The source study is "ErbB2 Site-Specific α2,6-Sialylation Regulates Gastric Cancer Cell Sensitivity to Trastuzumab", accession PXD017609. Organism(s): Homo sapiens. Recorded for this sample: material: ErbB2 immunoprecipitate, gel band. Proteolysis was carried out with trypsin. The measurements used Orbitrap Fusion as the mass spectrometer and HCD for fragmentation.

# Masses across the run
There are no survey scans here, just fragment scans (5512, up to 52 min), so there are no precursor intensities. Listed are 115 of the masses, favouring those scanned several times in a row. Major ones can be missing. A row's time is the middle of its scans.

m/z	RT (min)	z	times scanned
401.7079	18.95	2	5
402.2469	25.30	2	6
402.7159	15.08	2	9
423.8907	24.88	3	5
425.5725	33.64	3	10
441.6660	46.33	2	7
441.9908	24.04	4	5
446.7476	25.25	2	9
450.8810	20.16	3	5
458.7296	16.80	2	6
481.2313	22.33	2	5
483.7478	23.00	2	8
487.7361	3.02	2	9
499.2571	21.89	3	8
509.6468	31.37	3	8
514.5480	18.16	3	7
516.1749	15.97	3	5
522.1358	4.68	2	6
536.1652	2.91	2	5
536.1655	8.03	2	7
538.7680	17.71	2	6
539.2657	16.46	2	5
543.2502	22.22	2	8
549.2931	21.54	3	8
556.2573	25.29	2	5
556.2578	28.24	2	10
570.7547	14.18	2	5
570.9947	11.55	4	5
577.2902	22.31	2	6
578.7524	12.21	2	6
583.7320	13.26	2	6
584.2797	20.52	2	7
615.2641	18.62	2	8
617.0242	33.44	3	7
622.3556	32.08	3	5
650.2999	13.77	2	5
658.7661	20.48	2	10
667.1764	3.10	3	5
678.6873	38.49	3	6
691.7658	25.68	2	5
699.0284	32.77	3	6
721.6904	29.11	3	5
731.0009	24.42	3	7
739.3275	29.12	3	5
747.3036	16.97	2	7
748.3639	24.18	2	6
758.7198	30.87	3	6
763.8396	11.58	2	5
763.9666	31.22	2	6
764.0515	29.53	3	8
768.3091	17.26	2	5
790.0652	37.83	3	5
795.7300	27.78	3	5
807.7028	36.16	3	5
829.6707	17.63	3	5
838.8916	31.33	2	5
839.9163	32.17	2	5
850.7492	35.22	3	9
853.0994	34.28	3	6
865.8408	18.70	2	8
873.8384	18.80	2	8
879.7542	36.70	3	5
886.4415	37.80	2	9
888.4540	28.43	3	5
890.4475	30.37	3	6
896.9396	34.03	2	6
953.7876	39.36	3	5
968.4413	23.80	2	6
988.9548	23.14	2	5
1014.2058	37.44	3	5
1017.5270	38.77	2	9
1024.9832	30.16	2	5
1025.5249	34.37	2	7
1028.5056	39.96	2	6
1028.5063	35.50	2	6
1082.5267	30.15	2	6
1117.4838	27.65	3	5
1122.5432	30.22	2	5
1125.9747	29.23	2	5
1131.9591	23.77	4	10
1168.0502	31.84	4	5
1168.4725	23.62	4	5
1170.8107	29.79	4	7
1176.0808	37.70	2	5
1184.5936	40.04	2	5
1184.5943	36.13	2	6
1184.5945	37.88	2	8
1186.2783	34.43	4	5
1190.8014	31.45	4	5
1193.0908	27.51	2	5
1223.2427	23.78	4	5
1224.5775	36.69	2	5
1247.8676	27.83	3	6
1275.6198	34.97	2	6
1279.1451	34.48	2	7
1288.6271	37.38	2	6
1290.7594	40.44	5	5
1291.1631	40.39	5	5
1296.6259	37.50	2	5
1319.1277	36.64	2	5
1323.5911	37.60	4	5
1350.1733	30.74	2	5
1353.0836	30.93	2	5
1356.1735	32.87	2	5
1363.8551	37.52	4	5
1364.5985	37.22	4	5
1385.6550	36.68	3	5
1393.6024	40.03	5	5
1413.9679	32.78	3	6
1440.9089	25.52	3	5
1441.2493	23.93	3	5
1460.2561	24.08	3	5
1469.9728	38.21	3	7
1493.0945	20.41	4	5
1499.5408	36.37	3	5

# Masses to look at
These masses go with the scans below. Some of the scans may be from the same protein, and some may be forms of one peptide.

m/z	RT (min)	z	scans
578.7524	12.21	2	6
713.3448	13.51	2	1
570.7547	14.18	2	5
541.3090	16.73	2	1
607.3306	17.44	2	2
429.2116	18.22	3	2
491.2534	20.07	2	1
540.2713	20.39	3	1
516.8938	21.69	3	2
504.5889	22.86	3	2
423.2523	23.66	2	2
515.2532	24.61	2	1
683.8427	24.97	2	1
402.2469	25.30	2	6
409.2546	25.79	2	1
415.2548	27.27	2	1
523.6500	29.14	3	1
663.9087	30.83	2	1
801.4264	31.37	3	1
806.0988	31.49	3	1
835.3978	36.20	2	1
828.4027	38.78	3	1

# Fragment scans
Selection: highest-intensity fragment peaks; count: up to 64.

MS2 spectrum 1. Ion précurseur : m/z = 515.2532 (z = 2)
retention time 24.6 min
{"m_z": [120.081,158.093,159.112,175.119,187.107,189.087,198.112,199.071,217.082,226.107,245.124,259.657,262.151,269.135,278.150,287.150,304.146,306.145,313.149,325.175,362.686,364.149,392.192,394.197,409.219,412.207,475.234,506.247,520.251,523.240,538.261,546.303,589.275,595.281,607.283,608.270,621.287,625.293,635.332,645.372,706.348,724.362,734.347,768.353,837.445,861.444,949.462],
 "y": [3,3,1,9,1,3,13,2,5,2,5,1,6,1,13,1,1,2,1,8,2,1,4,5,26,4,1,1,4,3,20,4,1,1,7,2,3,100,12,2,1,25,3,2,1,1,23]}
Best match: YQISEFSR, about even, 40% or YQSIEFSR, less likely, 30% or other, less likely, 30%
Peak labels (top candidate): 175.119 y(1); 262.151 y(2); 409.219 y(3); 538.261 y(4); 625.293 y(5); 313.149 y(5) 2+; 621.287 b(5); 768.353 b(6); 158.093 y(1)-NH3; 245.124 y(2)-NH3; 392.192 y(3)-NH3; 520.251 y(4)-H2O; 607.283 y(5)-H2O; 608.270 y(5)-NH3; 304.146 y(5)-H2O 2+; 506.247 prec-H2O 2+; 189.087 int. SE-CO; 199.071 int. SE-H2O; 217.082 int. SE; 364.149 int. SEF; 120.081 immonium F

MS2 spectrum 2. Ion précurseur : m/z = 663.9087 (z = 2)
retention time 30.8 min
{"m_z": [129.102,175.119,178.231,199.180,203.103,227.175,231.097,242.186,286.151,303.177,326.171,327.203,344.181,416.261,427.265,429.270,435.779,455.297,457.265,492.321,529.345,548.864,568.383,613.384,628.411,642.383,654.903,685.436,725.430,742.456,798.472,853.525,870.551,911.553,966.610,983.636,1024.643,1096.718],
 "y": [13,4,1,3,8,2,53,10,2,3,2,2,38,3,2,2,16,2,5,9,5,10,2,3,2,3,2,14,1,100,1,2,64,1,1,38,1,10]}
Best match: TEILKGGVLIQR, almost certain, 99%
Protein: Receptor tyrosine-protein kinase erbB-2 (ERBB2, P04626)
Peak labels: 175.119 y(1); 303.177 y(2); 416.261 y(3); 529.345 y(4); 628.411 y(5); 685.436 y(6); 742.456 y(7); 870.551 y(8); 435.779 y(8) 2+; 983.636 y(9); 492.321 y(9) 2+; 1096.718 y(10); 548.864 y(10) 2+; 613.384 y(11) 2+; 231.097 b(2); 344.181 b(3); 457.265 b(4); 642.383 b(6); 798.472 b(8); 911.553 b(9); 1024.643 b(10); 286.151 y(2)-NH3; 725.430 y(7)-NH3; 853.525 y(8)-NH3; 427.265 y(8)-NH3 2+; 966.610 y(9)-NH3; 326.171 b(3)-H2O; 203.103 a(2); 429.270 a(4); 654.903 prec-H2O 2+; 199.180 int. IL-CO; 227.175 int. IL; 242.186 int. LK; 327.203 int. GGVL

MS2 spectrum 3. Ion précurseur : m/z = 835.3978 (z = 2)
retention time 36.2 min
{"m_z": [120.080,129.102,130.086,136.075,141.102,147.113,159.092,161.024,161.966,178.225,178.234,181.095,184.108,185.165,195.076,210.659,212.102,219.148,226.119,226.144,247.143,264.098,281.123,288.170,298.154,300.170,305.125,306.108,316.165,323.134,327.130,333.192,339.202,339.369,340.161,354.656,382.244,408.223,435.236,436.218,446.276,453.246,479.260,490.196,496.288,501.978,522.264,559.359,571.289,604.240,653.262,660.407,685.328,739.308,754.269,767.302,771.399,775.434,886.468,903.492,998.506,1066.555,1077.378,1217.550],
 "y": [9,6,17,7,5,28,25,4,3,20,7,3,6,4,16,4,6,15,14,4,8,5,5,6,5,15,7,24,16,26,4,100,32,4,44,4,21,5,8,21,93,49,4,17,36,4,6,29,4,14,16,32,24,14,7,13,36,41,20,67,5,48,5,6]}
Best match: NPQLC[+47.9847]YQDTILWK, highly likely, 90%
Protein: Receptor tyrosine-protein kinase erbB-2 (ERBB2, P04626)
Peak labels: 147.113 y(1); 333.192 y(2); 446.276 y(3); 559.359 y(4); 660.407 y(5); 775.434 y(6); 903.492 y(7); 1066.555 y(8); 1217.550 y(9); 212.102 b(2); 340.161 b(3); 453.246 b(4); 604.240 b(5); 767.302 b(6); 129.102 y(1)-H2O; 130.086 y(1)-NH3; 316.165 y(2)-NH3; 886.468 y(7)-NH3; 195.076 b(2)-NH3; 323.134 b(3)-NH3; 435.236 b(4)-H2O; 436.218 b(4)-NH3; 184.108 a(2); 739.308 a(6); 226.119 int. PQ; 300.170 int. LW; 339.202 int. PQL; 490.196 int. PQLC[+47.9847]; 653.262 int. PQLC[+47.9847]Y; 136.075 immonium Y; 159.092 immonium W

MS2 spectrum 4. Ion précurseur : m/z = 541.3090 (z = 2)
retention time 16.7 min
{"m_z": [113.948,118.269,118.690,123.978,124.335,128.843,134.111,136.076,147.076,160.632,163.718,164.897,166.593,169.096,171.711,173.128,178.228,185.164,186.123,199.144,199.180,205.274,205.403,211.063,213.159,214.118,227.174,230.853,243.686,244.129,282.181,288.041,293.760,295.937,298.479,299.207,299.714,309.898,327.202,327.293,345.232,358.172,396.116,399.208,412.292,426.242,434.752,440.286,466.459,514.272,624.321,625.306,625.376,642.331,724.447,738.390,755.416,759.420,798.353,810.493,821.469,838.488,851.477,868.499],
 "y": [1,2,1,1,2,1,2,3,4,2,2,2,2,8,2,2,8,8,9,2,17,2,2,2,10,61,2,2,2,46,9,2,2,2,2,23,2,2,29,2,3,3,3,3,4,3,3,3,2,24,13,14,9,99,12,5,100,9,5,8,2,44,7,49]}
Best match: GGVLIQRNPQ, almost certain, 99%
Protein: Receptor tyrosine-protein kinase erbB-2 (ERBB2, P04626)
Peak labels: 147.076 y(1); 244.129 y(2); 358.172 y(3); 514.272 y(4); 642.331 y(5); 755.416 y(6); 868.499 y(7); 434.752 y(7) 2+; 214.118 b(3); 327.202 b(4); 440.286 b(5); 724.447 b(7); 838.488 b(8); 625.306 y(5)-NH3; 738.390 y(6)-NH3; 851.477 y(7)-NH3; 426.242 y(7)-NH3 2+; 821.469 b(8)-NH3; 186.123 a(3); 299.207 a(4); 412.292 a(5); 810.493 a(8); 185.164 int. VL-CO; 199.180 int. LI-CO; 213.159 int. VL; 227.174 int. LI; 399.208 int. QRN

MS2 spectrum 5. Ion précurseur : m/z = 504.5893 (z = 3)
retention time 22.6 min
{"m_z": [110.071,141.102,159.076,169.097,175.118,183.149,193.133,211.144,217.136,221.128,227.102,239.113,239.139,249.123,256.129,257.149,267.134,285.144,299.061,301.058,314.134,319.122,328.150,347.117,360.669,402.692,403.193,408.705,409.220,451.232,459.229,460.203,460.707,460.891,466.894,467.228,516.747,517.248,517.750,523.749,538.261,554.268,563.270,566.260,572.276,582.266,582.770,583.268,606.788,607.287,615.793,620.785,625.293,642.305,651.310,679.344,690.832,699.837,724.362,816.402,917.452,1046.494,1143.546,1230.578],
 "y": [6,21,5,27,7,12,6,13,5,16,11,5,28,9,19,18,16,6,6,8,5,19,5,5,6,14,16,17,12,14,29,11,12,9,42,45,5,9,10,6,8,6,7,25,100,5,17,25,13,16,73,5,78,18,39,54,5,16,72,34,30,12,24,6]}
Best match: LPASPETHLDM[+31.9898]LR, highly likely, 90%
Protein: Receptor tyrosine-protein kinase erbB-2 (ERBB2, P04626)
Peak labels: 175.118 y(1); 451.232 y(3); 566.260 y(4); 679.344 y(5); 816.402 y(6); 408.705 y(6) 2+; 917.452 y(7); 459.229 y(7) 2+; 1046.494 y(8); 523.749 y(8) 2+; 1143.546 y(9); 572.276 y(9) 2+; 1230.578 y(10); 615.793 y(10) 2+; 651.310 y(11) 2+; 699.837 y(12) 2+; 466.894 y(12) 3+; 211.144 b(2); 563.270 y(9)-H2O 2+; 606.788 y(10)-H2O 2+; 642.305 y(11)-H2O 2+; 690.832 y(12)-H2O 2+; 193.133 b(2)-H2O; 183.149 a(2); 141.102 int. PA-CO; 159.076 int. AS; 169.097 int. PA; 227.102 int. PE; 239.113 int. TH; 256.129 int. PAS; 314.134 int. SPE; 328.150 int. PET; 467.228 int. THLD; 583.268 int. PASPET; 110.071 immonium H; 607.287 y(10)-H2O 2+ isotope

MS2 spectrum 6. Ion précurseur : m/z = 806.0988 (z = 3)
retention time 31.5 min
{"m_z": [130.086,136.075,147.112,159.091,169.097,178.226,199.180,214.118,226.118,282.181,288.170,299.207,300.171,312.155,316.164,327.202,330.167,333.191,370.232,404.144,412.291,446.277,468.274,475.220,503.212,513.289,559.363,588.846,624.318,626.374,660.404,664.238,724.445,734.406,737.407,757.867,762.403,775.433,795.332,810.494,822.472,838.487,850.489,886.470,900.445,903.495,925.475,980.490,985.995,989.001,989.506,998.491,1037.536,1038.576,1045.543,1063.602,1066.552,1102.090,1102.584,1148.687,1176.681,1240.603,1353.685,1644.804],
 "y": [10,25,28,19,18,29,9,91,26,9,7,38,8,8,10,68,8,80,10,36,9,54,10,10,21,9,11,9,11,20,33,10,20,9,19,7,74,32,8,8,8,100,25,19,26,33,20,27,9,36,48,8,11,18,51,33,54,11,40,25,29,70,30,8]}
Relative to scan 4, this peptide measures about 1334.67 Da heavier. Recurring here: that scan's b(3), b(4), b(7) and b(8). Moved by the same mass, divided by the ion's charge: that scan's y(7) 2+ to 1102.090 (y(17) 2+ here).
Best match: GGVLIQRNPQLC[+71.0371]YQDTILWK, highly likely, 90%
Protein: Receptor tyrosine-protein kinase erbB-2 (ERBB2, P04626)
Peak labels: 147.112 y(1); 333.191 y(2); 446.277 y(3); 559.363 y(4); 660.404 y(5); 775.433 y(6); 903.495 y(7); 1066.552 y(8); 1240.603 y(9); 1353.685 y(10); 989.001 y(15) 2+; 1045.543 y(16) 2+; 1102.090 y(17) 2+; 214.118 b(3); 327.202 b(4); 724.445 b(7); 838.487 b(8); 468.274 b(9) 2+; 1063.602 b(10); 1176.681 b(11); 588.846 b(11) 2+; 130.086 y(1)-NH3; 316.164 y(2)-NH3; 886.470 y(7)-NH3; 980.490 y(15)-NH3 2+; 299.207 a(4); 810.494 a(8); 1148.687 a(11); 226.118 int. PQ; 300.171 int. LW; 312.155 int. DTI-H2O; 330.167 int. DTI; 136.075 immonium Y; 159.091 immonium W; 989.506 y(15) 2+ isotope

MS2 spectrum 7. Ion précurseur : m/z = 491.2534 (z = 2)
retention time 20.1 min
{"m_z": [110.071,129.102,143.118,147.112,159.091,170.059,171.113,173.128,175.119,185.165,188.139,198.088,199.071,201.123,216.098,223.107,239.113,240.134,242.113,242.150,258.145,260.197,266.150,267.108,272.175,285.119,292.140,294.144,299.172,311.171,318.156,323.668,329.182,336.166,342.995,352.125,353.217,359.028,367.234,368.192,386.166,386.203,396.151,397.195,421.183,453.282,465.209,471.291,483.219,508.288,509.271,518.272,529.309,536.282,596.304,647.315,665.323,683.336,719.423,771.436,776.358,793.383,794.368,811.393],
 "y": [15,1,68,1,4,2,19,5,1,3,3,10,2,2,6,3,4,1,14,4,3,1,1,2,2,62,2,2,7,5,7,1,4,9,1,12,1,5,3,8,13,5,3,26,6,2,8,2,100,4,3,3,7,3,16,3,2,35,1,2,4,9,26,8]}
Best match: [+42.0106]-KGASQSFSK, highly likely, 85% or K[+42.0106]GASQSFSK, less likely, 5%
Protein: Kinesin-like protein KIF21B (KIF21B, O75037)
Peak labels (top candidate): 147.112 y(1); 596.304 y(5); 683.336 y(6); 811.393 y(8); 171.113 b(1); 299.172 b(3); 386.203 b(4); 129.102 y(1)-H2O; 665.323 y(6)-H2O; 793.383 y(8)-H2O; 794.368 y(8)-NH3; 397.195 y(8)-H2O 2+; 368.192 b(4)-H2O; 143.118 a(1); 198.088 int. GAS-H2O; 216.098 int. GAS

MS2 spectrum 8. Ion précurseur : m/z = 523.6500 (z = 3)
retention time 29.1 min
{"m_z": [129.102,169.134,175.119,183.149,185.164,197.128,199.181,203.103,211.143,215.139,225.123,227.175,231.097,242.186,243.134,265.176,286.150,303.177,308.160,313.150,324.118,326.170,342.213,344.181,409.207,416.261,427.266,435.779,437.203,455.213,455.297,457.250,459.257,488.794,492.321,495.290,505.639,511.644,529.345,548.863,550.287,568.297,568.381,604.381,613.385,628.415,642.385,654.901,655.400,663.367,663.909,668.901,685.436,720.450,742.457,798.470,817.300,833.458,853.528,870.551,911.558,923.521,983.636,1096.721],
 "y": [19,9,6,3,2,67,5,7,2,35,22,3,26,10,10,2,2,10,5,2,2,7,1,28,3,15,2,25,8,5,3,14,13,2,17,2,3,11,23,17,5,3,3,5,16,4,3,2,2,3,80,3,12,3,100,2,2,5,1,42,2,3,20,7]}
Against scan 2, this peptide measures about 242.13 Da heavier. The peaks in common include scan 2's y(7), y(8), y(8) 2+, y(9), y(9) 2+, y(10), y(10) 2+ and y(11) 2+.
Best match: [+42.0106]-SLTEILKGGVLIQR, highly likely, 85% or other, less likely, 15%
Protein: Receptor tyrosine-protein kinase erbB-2 (ERBB2, P04626)
Peak labels: 175.119 y(1); 303.177 y(2); 416.261 y(3); 529.345 y(4); 265.176 y(4) 2+; 628.415 y(5); 685.436 y(6); 742.457 y(7); 870.551 y(8); 435.779 y(8) 2+; 983.636 y(9); 492.321 y(9) 2+; 1096.721 y(10); 548.863 y(10) 2+; 613.385 y(11) 2+; 663.909 y(12) 2+; 720.450 y(13) 2+; 243.134 b(2); 344.181 b(3); 286.150 y(2)-NH3; 853.528 y(8)-NH3; 427.266 y(8)-NH3 2+; 604.381 y(11)-H2O 2+; 654.901 y(12)-H2O 2+; 655.400 y(12)-NH3 2+; 225.123 b(2)-H2O; 326.170 b(3)-H2O; 455.213 b(4)-H2O; 568.297 b(5)-H2O; 923.521 b(9)-H2O; 215.139 a(2); 199.181 int. IL-CO; 203.103 int. TE-CO; 227.175 int. IL; 231.097 int. TE; 242.186 int. LK; 342.213 int. KGGV

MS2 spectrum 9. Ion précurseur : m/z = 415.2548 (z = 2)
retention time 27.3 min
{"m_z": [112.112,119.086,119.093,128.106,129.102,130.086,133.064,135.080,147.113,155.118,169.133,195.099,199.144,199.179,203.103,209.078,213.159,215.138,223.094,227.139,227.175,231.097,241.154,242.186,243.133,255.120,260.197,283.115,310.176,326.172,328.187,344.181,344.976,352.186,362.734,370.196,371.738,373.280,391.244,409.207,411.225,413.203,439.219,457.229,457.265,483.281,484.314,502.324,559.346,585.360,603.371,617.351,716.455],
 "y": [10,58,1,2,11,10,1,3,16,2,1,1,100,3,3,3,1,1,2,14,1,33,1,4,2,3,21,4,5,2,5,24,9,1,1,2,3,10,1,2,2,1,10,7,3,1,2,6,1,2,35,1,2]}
Best match: [+26.0157]-SLTEILK, highly likely, 90%
Protein: Receptor tyrosine-protein kinase erbB-2 (ERBB2, P04626) (or a close relative)
Peak labels: 147.113 y(1); 260.197 y(2); 373.280 y(3); 502.324 y(4); 603.371 y(5); 716.455 y(6); 227.139 b(2); 328.187 b(3); 457.229 b(4); 129.102 y(1)-H2O; 130.086 y(1)-NH3; 242.186 y(2)-H2O; 484.314 y(4)-H2O; 585.360 y(5)-H2O; 310.176 b(3)-H2O; 439.219 b(4)-H2O; 199.144 a(2); 199.179 int. IL-CO; 203.103 int. TE-CO; 215.138 int. LT; 227.175 int. IL; 231.097 int. TE; 243.133 int. EI; 326.172 int. LTE-H2O; 344.181 int. LTE; 457.265 int. LTEI

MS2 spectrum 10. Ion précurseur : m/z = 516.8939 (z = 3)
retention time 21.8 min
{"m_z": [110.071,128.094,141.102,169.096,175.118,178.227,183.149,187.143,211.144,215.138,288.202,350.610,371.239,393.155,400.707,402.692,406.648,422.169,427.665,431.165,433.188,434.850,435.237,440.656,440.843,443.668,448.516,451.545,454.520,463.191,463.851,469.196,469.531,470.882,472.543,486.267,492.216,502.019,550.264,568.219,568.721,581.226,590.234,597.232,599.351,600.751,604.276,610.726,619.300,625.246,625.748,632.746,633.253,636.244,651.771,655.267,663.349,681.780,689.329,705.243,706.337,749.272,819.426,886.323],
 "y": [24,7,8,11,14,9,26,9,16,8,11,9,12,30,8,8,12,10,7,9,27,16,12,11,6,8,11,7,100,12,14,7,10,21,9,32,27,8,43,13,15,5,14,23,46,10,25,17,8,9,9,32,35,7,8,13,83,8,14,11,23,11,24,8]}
Best match: LPASPETHLDM[+15.9949]LR + an iron(III) ion in place of three protons (+52.911 Da) (site open), highly likely, 90%
Protein: Receptor tyrosine-protein kinase erbB-2 (ERBB2, P04626)
Peak labels: 175.118 y(1); 288.202 y(2); 435.237 y(3); 550.264 y(4); 663.349 y(5); 400.707 y(6) 2+; 211.144 b(2); 749.272 b(7); 886.323 b(8); 443.668 b(8) 2+; 371.239 y(3)-CH4SO; 486.267 y(4)-CH4SO; 599.351 y(5)-CH4SO; 625.246 y(10)-H2O 2+; 183.149 a(2); 110.071 immonium H; 625.748 y(10)-H2O 2+ isotope

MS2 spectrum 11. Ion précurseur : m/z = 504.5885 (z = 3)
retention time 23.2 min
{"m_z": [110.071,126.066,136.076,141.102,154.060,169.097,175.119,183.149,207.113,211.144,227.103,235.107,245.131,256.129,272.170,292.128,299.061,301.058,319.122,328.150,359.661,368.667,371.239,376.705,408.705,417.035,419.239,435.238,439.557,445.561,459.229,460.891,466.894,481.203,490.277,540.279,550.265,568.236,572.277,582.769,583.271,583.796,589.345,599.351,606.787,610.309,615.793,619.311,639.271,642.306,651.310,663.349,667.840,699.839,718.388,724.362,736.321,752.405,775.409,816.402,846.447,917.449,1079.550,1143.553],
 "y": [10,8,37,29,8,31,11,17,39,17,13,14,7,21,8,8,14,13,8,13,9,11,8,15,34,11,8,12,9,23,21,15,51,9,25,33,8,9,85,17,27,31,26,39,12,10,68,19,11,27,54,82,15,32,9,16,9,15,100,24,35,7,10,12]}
Compared with scan 10, the neutral mass is about 36.92 Da lighter. The peaks in common include scan 10's b(2), y(1), y(3), y(4) and y(5).
Best match: LPASPETH[+15.9949]LDM[+15.9949]LR, highly likely, 90%
Protein: Receptor tyrosine-protein kinase erbB-2 (ERBB2, P04626)
Peak labels: 175.119 y(1); 435.238 y(3); 550.265 y(4); 663.349 y(5); 816.402 y(6); 408.705 y(6) 2+; 917.449 y(7); 459.229 y(7) 2+; 1143.553 y(9); 572.277 y(9) 2+; 615.793 y(10) 2+; 651.310 y(11) 2+; 699.839 y(12) 2+; 466.894 y(12) 3+; 211.144 b(2); 371.239 y(3)-CH4SO; 599.351 y(5)-CH4SO; 752.405 y(6)-CH4SO; 376.705 y(6)-CH4SO 2+; 1079.550 y(9)-CH4SO; 540.279 y(9)-CH4SO 2+; 583.796 y(10)-CH4SO 2+; 606.787 y(10)-H2O 2+; 619.311 y(11)-CH4SO 2+; 642.306 y(11)-H2O 2+; 667.840 y(12)-CH4SO 2+; 183.149 a(2); 256.129 int. PAS; 328.150 int. PET; 481.203 int. PETH[+15.9949]; 583.271 int. PASPET; 110.071 immonium H

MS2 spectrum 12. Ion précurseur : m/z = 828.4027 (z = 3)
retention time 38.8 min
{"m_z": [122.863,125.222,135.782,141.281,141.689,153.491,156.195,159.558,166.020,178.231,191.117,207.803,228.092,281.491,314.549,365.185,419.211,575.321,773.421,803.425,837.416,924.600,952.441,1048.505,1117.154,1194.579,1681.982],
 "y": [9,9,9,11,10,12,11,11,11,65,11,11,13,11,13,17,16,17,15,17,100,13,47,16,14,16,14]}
Best match: AFKDIDIEDLEELDPDFIM[+15.9949]AK, about even, 40% or other, about even, 60%
Protein: Eukaryotic translation initiation factor 3 subunit A (EIF3A, Q14152), if the peptide is right
Peak labels: 365.185 y(3); 837.416 y(7); 419.211 y(7) 2+; 952.441 y(8); 1194.579 y(10); 575.321 b(5); 803.425 b(7); 773.421 y(7)-CH4SO; 1048.505 y(9)-NH3; 191.117 a(2)

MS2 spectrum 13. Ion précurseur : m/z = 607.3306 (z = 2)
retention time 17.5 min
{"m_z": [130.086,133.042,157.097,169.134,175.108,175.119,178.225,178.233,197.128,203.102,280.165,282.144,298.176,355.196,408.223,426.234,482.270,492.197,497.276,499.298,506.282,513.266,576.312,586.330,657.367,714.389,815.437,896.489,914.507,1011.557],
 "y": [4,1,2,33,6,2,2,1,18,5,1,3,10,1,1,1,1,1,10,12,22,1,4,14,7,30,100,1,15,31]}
Best match: TTPVTGASPGGLR, almost certain, 99%
Protein: Receptor tyrosine-protein kinase erbB-2 (ERBB2, P04626)
Peak labels: 175.119 y(1); 499.298 y(5); 586.330 y(6); 657.367 y(7); 714.389 y(8); 815.437 y(9); 408.223 y(9) 2+; 914.507 y(10); 1011.557 y(11); 506.282 y(11) 2+; 203.102 b(2); 896.489 y(10)-H2O; 497.276 y(11)-H2O 2+; 282.144 b(3)-H2O; 175.108 a(2); 169.134 int. PV-CO; 197.128 int. PV; 280.165 int. TPV-H2O; 298.176 int. TPV; 355.196 int. PVTG; 426.234 int. PVTGA; 513.266 int. PVTGAS

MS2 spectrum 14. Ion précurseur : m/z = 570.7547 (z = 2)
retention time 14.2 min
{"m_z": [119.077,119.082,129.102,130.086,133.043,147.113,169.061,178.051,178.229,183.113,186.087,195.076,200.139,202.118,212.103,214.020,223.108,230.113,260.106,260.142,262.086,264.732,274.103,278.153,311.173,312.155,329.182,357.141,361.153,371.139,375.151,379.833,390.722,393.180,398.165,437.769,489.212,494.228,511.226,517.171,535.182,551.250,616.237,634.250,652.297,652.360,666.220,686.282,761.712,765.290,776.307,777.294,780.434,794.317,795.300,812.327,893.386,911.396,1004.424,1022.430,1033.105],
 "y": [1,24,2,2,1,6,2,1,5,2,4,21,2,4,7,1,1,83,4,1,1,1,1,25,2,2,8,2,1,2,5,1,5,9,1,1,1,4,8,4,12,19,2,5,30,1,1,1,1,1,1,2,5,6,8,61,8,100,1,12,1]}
Best match: TQVC[+57.0215]TGTDMK, almost certain, 99%
Protein: Receptor tyrosine-protein kinase erbB-2 (ERBB2, P04626)
Peak labels: 147.113 y(1); 278.153 y(2); 393.180 y(3); 494.228 y(4); 551.250 y(5); 652.297 y(6); 812.327 y(7); 911.396 y(8); 230.113 b(2); 329.182 b(3); 489.212 b(4); 129.102 y(1)-H2O; 130.086 y(1)-NH3; 260.142 y(2)-H2O; 794.317 y(7)-H2O; 795.300 y(7)-NH3; 893.386 y(8)-H2O; 1022.430 y(9)-NH3; 511.226 y(9)-H2O 2+; 212.103 b(2)-H2O; 311.173 b(3)-H2O; 312.155 b(3)-NH3; 202.118 a(2); 260.106 int. VC[+57.0215]; 262.086 int. C[+57.0215]T; 274.103 int. GTD; 361.153 int. VC[+57.0215]T; 375.151 int. TGTD; 133.043 immonium C(cam)

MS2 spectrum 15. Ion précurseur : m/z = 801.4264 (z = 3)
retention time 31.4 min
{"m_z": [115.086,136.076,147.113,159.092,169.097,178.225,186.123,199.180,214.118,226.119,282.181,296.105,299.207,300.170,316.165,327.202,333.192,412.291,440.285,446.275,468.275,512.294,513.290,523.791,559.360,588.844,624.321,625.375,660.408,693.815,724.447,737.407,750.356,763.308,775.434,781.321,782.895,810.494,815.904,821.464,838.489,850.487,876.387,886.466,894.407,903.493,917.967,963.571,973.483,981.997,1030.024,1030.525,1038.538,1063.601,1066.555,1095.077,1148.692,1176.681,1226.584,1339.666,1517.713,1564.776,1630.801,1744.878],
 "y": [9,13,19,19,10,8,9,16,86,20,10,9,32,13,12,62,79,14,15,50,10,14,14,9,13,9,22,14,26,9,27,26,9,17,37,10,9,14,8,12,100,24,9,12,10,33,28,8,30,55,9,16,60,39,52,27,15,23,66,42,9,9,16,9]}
Compared with scan 6, this peptide measures about 14.02 Da lighter. The peaks in common include scan 6's y(1), y(2), y(3), y(4), y(5), y(6), y(7) and y(8). Shifted by that mass, divided by the ion's charge: that scan's y(9) to 1226.584, y(10) to 1339.666, y(15) 2+ to 981.997, y(16) 2+ to 1038.538, y(17) 2+ to 1095.077.
Best match: GGVLIQRNPQLC[+57.0215]YQDTILWK, almost certain, 99%
Protein: Receptor tyrosine-protein kinase erbB-2 (ERBB2, P04626)
Peak labels: 147.113 y(1); 333.192 y(2); 446.275 y(3); 559.360 y(4); 660.408 y(5); 775.434 y(6); 903.493 y(7); 1066.555 y(8); 1226.584 y(9); 1339.666 y(10); 1564.776 y(12); 782.895 y(12) 2+; 917.967 y(14) 2+; 981.997 y(15) 2+; 1038.538 y(16) 2+; 1095.077 y(17) 2+; 214.118 b(3); 327.202 b(4); 440.285 b(5); 724.447 b(7); 838.489 b(8); 468.275 b(9) 2+; 1063.601 b(10); 1176.681 b(11); 588.844 b(11) 2+; 316.165 y(2)-NH3; 886.466 y(7)-NH3; 973.483 y(15)-NH3 2+; 1030.024 y(16)-NH3 2+; 821.464 b(8)-NH3; 523.791 b(10)-NH3 2+; 186.123 a(3); 299.207 a(4); 412.291 a(5); 810.494 a(8); 1148.692 a(11); 226.119 int. PQ; 300.170 int. LW; 512.294 int. IQRN; 136.076 immonium Y; 159.092 immonium W; 1030.525 y(16)-NH3 2+ isotope

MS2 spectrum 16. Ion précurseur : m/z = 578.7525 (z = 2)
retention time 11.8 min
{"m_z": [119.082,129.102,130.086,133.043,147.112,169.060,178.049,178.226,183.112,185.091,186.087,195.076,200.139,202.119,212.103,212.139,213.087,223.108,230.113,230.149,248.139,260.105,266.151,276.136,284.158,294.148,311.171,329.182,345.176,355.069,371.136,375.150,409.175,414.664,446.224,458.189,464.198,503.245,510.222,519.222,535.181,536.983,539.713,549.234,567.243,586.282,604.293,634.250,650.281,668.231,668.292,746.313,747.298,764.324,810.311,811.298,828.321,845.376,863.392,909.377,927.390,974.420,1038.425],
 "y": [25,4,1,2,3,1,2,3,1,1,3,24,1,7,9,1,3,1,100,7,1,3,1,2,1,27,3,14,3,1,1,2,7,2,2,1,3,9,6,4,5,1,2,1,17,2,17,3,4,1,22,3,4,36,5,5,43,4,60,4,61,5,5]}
Compared with scan 14, the neutral mass is about 16.00 Da heavier. The peaks in common include that scan's b(2), b(3) and y(1). Moved by the same mass: that scan's y(2) to 294.148, y(3) to 409.175, y(4) to 510.222, y(5) to 567.243, y(6) to 668.292.
Best match: TQVC[+57.0215]TGTDM[+15.9949]K, almost certain, 99%
Protein: Receptor tyrosine-protein kinase erbB-2 (ERBB2, P04626)
Peak labels: 147.112 y(1); 294.148 y(2); 409.175 y(3); 510.222 y(4); 567.243 y(5); 668.292 y(6); 828.321 y(7); 414.664 y(7) 2+; 927.390 y(8); 464.198 y(8) 2+; 230.113 b(2); 329.182 b(3); 129.102 y(1)-H2O; 130.086 y(1)-NH3; 230.149 y(2)-CH4SO; 276.136 y(2)-H2O; 345.176 y(3)-CH4SO; 446.224 y(4)-CH4SO; 503.245 y(5)-CH4SO; 549.234 y(5)-H2O; 604.293 y(6)-CH4SO; 650.281 y(6)-H2O; 764.324 y(7)-CH4SO; 810.311 y(7)-H2O; 811.298 y(7)-NH3; 863.392 y(8)-CH4SO; 909.377 y(8)-H2O; 1038.425 y(9)-NH3; 519.222 y(9)-H2O 2+; 212.103 b(2)-H2O; 213.087 b(2)-NH3; 311.171 b(3)-H2O; 202.119 a(2); 260.105 int. VC[+57.0215]; 375.150 int. TGTD; 133.043 immonium C(cam)

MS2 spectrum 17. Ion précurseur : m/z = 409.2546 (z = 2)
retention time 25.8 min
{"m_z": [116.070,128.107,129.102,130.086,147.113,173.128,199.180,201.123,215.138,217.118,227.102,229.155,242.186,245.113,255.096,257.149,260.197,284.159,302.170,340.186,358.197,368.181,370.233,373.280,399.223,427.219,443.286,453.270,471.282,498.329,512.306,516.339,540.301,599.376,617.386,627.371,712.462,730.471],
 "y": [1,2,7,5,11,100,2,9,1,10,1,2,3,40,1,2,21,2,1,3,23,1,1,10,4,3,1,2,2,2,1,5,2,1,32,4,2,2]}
Against scan 9, this peptide measures about 12.00 Da lighter. Shared peaks include that scan's y(1), y(2) and y(3).
Best match: SLTE[+14.0157]ILK, highly likely, 90%
Protein: Receptor tyrosine-protein kinase erbB-2 (ERBB2, P04626) (or a close relative)
Peak labels: 147.113 y(1); 260.197 y(2); 373.280 y(3); 516.339 y(4); 617.386 y(5); 730.471 y(6); 201.123 b(2); 302.170 b(3); 129.102 y(1)-H2O; 130.086 y(1)-NH3; 242.186 y(2)-H2O; 498.329 y(4)-H2O; 599.376 y(5)-H2O; 712.462 y(6)-H2O; 284.159 b(3)-H2O; 427.219 b(4)-H2O; 540.301 b(5)-H2O; 173.128 a(2); 215.138 int. LT; 217.118 int. TE[+14.0157]-CO; 227.102 int. TE[+14.0157]-H2O; 229.155 int. E[+14.0157]I-CO; 245.113 int. TE[+14.0157]; 257.149 int. E[+14.0157]I; 340.186 int. LTE[+14.0157]-H2O; 358.197 int. LTE[+14.0157]; 370.233 int. E[+14.0157]IL; 471.282 int. LTE[+14.0157]I

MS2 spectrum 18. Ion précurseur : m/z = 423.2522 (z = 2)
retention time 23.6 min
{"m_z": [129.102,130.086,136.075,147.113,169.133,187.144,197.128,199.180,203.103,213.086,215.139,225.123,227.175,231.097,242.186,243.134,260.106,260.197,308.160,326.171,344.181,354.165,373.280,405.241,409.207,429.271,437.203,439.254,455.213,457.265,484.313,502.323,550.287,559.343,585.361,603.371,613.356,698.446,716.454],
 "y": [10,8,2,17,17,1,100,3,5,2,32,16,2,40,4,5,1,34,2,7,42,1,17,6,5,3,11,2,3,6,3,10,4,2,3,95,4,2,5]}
Compared with scan 8, this peptide measures about 723.44 Da lighter. Recurring here: that scan's b(2) and b(3). Moved by the same mass: that scan's y(8) to 147.113 (y(1) here), y(9) to 260.197 (y(2) here), y(10) to 373.280 (y(3) here).
Best match: [+42.0106]-SLTEILK, highly likely, 90%
Protein: Receptor tyrosine-protein kinase erbB-2 (ERBB2, P04626) (or a close relative)
Peak labels: 147.113 y(1); 260.197 y(2); 373.280 y(3); 502.323 y(4); 603.371 y(5); 716.454 y(6); 243.134 b(2); 344.181 b(3); 129.102 y(1)-H2O; 130.086 y(1)-NH3; 242.186 y(2)-H2O; 484.313 y(4)-H2O; 585.361 y(5)-H2O; 698.446 y(6)-H2O; 225.123 b(2)-H2O; 326.171 b(3)-H2O; 455.213 b(4)-H2O; 215.139 a(2); 199.180 int. IL-CO; 203.103 int. TE-CO; 213.086 int. TE-H2O; 227.175 int. IL; 231.097 int. TE; 457.265 int. LTEI

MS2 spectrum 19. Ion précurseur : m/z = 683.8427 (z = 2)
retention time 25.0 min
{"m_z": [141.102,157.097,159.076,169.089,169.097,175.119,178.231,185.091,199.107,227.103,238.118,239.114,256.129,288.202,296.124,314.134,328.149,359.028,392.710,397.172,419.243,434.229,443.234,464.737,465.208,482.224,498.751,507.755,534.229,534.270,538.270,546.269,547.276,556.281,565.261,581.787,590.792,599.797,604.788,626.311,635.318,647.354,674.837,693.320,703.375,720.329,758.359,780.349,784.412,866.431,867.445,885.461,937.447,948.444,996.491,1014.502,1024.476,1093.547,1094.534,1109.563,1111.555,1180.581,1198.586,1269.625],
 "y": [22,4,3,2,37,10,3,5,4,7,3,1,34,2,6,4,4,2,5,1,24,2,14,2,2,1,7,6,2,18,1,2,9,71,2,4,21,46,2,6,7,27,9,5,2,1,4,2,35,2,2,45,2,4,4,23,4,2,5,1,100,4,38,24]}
Best match: PASPETHLDMLR, almost certain, 99%
Protein: Receptor tyrosine-protein kinase erbB-2 (ERBB2, P04626)
Peak labels: 175.119 y(1); 288.202 y(2); 419.243 y(3); 534.270 y(4); 647.354 y(5); 784.412 y(6); 392.710 y(6) 2+; 885.461 y(7); 443.234 y(7) 2+; 1014.502 y(8); 507.755 y(8) 2+; 1111.555 y(9); 556.281 y(9) 2+; 1198.586 y(10); 599.797 y(10) 2+; 1269.625 y(11); 635.318 y(11) 2+; 169.097 b(2); 256.129 b(3); 482.224 b(5); 720.329 b(7); 948.444 b(9); 867.445 y(7)-H2O; 434.229 y(7)-H2O 2+; 996.491 y(8)-H2O; 498.751 y(8)-H2O 2+; 1093.547 y(9)-H2O; 1094.534 y(9)-NH3; 547.276 y(9)-H2O 2+; 1180.581 y(10)-H2O; 590.792 y(10)-H2O 2+; 626.311 y(11)-H2O 2+; 238.118 b(3)-H2O; 565.261 b(6)-H2O; 141.102 a(2); 674.837 prec-H2O 2+; 157.097 int. SP-CO; 159.076 int. AS; 185.091 int. SP; 199.107 int. PE-CO; 227.103 int. PE; 239.114 int. TH; 296.124 int. SPE-H2O; 314.134 int. SPE; 328.149 int. PET; 465.208 int. PETH; 693.320 int. PETHLD

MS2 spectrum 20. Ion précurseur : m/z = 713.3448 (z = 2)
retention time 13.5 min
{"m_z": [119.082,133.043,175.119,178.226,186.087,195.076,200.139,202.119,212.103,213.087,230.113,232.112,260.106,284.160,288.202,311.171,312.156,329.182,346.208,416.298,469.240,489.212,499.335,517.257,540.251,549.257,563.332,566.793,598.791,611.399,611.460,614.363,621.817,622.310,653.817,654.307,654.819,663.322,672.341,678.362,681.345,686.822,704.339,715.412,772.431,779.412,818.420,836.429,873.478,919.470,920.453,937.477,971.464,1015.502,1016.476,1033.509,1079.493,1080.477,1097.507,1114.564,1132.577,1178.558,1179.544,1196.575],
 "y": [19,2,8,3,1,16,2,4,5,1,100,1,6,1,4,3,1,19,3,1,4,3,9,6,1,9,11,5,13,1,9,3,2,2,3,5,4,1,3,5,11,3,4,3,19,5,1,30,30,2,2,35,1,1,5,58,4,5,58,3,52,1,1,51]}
Compared with scan 16, the neutral mass is about 269.18 Da heavier. Recurring here: scan 16's b(2) and b(3). Moved by the same mass: scan 16's y(1) to 416.298 (y(3) here), y(2) to 563.332 (y(4) here), y(3) to 678.362 (y(5) here), y(4) to 779.412 (y(6) here), y(5) to 836.429 (y(7) here).
Best match: TQVC[+57.0215]TGTDM[+15.9949]KLR, almost certain, 99%
Protein: Receptor tyrosine-protein kinase erbB-2 (ERBB2, P04626)
Peak labels: 175.119 y(1); 288.202 y(2); 416.298 y(3); 563.332 y(4); 678.362 y(5); 779.412 y(6); 836.429 y(7); 937.477 y(8); 469.240 y(8) 2+; 1097.507 y(9); 549.257 y(9) 2+; 1196.575 y(10); 598.791 y(10) 2+; 230.113 b(2); 329.182 b(3); 489.212 b(4); 499.335 y(4)-CH4SO; 614.363 y(5)-CH4SO; 715.412 y(6)-CH4SO; 772.431 y(7)-CH4SO; 818.420 y(7)-H2O; 873.478 y(8)-CH4SO; 919.470 y(8)-H2O; 920.453 y(8)-NH3; 1033.509 y(9)-CH4SO; 1079.493 y(9)-H2O; 1080.477 y(9)-NH3; 517.257 y(9)-CH4SO 2+; 540.251 y(9)-H2O 2+; 1132.577 y(10)-CH4SO; 1178.558 y(10)-H2O; 1179.544 y(10)-NH3; 566.793 y(10)-CH4SO 2+; 653.817 y(11)-H2O 2+; 654.307 y(11)-NH3 2+; 212.103 b(2)-H2O; 213.087 b(2)-NH3; 311.171 b(3)-H2O; 312.156 b(3)-NH3; 202.119 a(2); 681.345 prec-CH4SO 2+; 704.339 prec-H2O 2+; 232.112 int. VC[+57.0215]-CO; 260.106 int. VC[+57.0215]; 133.043 immonium C(cam)

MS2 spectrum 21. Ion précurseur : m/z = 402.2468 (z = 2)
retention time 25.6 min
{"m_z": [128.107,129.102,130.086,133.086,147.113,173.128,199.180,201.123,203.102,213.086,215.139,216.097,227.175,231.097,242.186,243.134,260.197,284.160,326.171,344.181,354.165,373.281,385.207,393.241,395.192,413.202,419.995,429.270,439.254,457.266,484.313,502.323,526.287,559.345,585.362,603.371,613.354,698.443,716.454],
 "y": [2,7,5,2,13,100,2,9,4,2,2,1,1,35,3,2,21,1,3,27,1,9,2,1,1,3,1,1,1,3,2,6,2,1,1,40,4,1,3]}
Against scan 17, the neutral mass is about 14.02 Da lighter. The peaks in common include that scan's b(2), y(1), y(2) and y(3). Shifted by that mass: that scan's y(4) to 502.323, y(5) to 603.371, y(6) to 716.454.
Best match: SLTEILK, almost certain, 99%
Protein: Receptor tyrosine-protein kinase erbB-2 (ERBB2, P04626) (or a close relative)
Peak labels: 147.113 y(1); 260.197 y(2); 373.281 y(3); 502.323 y(4); 603.371 y(5); 716.454 y(6); 201.123 b(2); 129.102 y(1)-H2O; 130.086 y(1)-NH3; 242.186 y(2)-H2O; 484.313 y(4)-H2O; 585.362 y(5)-H2O; 698.443 y(6)-H2O; 284.160 b(3)-H2O; 413.202 b(4)-H2O; 526.287 b(5)-H2O; 173.128 a(2); 393.241 prec-H2O 2+; 199.180 int. IL-CO; 203.102 int. TE-CO; 213.086 int. TE-H2O; 215.139 int. LT; 227.175 int. IL; 231.097 int. TE; 243.134 int. EI; 326.171 int. LTE-H2O; 344.181 int. LTE; 457.266 int. LTEI

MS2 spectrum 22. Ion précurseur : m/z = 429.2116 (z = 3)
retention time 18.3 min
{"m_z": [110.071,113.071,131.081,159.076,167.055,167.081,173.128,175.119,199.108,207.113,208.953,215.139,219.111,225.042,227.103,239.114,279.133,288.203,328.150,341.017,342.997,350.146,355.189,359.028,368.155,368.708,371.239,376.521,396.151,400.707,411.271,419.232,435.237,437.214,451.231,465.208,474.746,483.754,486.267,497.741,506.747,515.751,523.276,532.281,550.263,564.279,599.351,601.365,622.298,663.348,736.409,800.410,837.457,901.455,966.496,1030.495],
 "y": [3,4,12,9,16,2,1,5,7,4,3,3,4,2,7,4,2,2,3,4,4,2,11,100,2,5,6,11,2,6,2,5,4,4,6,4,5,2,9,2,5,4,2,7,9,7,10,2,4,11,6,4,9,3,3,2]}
Relative to scan 11, the neutral mass is about 226.13 Da lighter. The peaks in common include that scan's y(1), y(3), y(4) and y(5).
Best match: ASPETHLDM[+15.9949]LR, almost certain, 99%
Protein: Receptor tyrosine-protein kinase erbB-2 (ERBB2, P04626)
Peak labels: 175.119 y(1); 288.203 y(2); 435.237 y(3); 550.263 y(4); 663.348 y(5); 800.410 y(6); 400.707 y(6) 2+; 901.455 y(7); 451.231 y(7) 2+; 1030.495 y(8); 515.751 y(8) 2+; 564.279 y(9) 2+; 376.521 y(9) 3+; 159.076 b(2); 371.239 y(3)-CH4SO; 486.267 y(4)-CH4SO; 599.351 y(5)-CH4SO; 736.409 y(6)-CH4SO; 368.708 y(6)-CH4SO 2+; 837.457 y(7)-CH4SO; 419.232 y(7)-CH4SO 2+; 966.496 y(8)-CH4SO; 483.754 y(8)-CH4SO 2+; 506.747 y(8)-H2O 2+; 532.281 y(9)-CH4SO 2+; 131.081 a(2); 328.150 int. PET; 350.146 int. ETH-H2O; 368.155 int. ETH; 465.208 int. PETH; 110.071 immonium H

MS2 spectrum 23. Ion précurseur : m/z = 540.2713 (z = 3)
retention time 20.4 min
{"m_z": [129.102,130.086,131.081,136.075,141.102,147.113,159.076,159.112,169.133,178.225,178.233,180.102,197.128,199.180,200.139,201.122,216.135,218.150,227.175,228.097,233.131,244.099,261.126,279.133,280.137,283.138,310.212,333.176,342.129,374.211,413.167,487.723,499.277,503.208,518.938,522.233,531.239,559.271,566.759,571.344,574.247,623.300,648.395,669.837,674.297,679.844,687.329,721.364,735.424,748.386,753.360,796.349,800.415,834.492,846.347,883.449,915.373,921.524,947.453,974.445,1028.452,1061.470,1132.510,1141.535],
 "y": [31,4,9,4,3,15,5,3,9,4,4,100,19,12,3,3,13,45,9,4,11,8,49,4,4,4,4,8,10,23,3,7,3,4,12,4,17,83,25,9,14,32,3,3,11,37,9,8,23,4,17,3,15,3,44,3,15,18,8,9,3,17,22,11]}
Best match: LM[+15.9949]LLASKGDDPEDAK, almost certain, 99%
Protein: Probable ATP-dependent RNA helicase DDX60 (DDX60, Q8IY21) (or a close relative)
Peak labels: 147.113 y(1); 218.150 y(2); 333.176 y(3); 559.271 y(5); 280.137 y(5) 2+; 674.297 y(6); 846.347 y(8); 974.445 y(9); 487.723 y(9) 2+; 1061.470 y(10); 531.239 y(10) 2+; 1132.510 y(11); 566.759 y(11) 2+; 623.300 y(12) 2+; 679.844 y(13) 2+; 753.360 y(14) 2+; 261.126 b(2); 374.211 b(3); 129.102 y(1)-H2O; 130.086 y(1)-NH3; 200.139 y(2)-H2O; 201.122 y(2)-NH3; 522.233 y(10)-H2O 2+; 721.364 y(14)-CH4SO 2+; 197.128 b(2)-CH4SO; 310.212 b(3)-CH4SO; 233.131 a(2); 518.938 prec-CH4SO 3+; 131.081 int. AS-CO; 159.076 int. AS; 199.180 int. LL-CO; 216.135 int. SK; 227.175 int. LL; 342.129 int. DPE; 413.167 int. PEDA

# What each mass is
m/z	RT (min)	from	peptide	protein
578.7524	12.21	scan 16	TQVC[+57.0215]TGTDM[+15.9949]K	ERBB2
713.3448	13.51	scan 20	TQVC[+57.0215]TGTDM[+15.9949]KLR	ERBB2
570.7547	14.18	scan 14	TQVC[+57.0215]TGTDMK	ERBB2
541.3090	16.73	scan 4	GGVLIQRNPQ	ERBB2
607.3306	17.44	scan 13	TTPVTGASPGGLR	ERBB2
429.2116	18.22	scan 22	ASPETHLDM[+15.9949]LR	ERBB2
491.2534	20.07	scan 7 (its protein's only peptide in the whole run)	[+42.0106]-KGASQSFSK (site uncertain)	KIF21B (rests on one peptide)
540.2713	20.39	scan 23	LM[+15.9949]LLASKGDDPEDAK	DDX60 (or a close relative)
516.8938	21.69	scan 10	LPASPETHLDM[+15.9949]LR with an iron(III) ion in place of three protons (+52.911 Da) (unlocalised)	ERBB2
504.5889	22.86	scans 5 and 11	LPASPETH[+15.9949]LDM[+15.9949]LR	ERBB2
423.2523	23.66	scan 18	[+42.0106]-SLTEILK	ERBB2 (or a close relative)
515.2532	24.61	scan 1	YQISEFSR (only a guess)	-
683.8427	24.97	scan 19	PASPETHLDMLR	ERBB2
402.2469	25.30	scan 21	SLTEILK	ERBB2 (or a close relative)
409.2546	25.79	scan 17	SLTE[+14.0157]ILK	ERBB2 (or a close relative)
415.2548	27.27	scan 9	[+26.0157]-SLTEILK	ERBB2 (or a close relative)
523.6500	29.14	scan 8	[+42.0106]-SLTEILKGGVLIQR	ERBB2
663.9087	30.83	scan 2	TEILKGGVLIQR	ERBB2
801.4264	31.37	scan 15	GGVLIQRNPQLC[+57.0215]YQDTILWK	ERBB2
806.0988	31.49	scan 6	GGVLIQRNPQLC[+71.0371]YQDTILWK	ERBB2
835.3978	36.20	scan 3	NPQLC[+47.9847]YQDTILWK	ERBB2
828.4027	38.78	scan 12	AFKDIDIEDLEELDPDFIM[+15.9949]AK (only a guess)	EIF3A, if the peptide is right

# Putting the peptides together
- Scans 2, 3, 4, 5, 6, 8, 9, 10, 11, 13, 14, 15, 16, 17, 18, 19, 20, 21 and 22: 12 peptides of Receptor tyrosine-protein kinase erbB-2 (ERBB2, P04626). These scans cover residues 23-47, 126-138 and 144-170 of its 1255 residues. 1 of the peptides could also come from a close relative.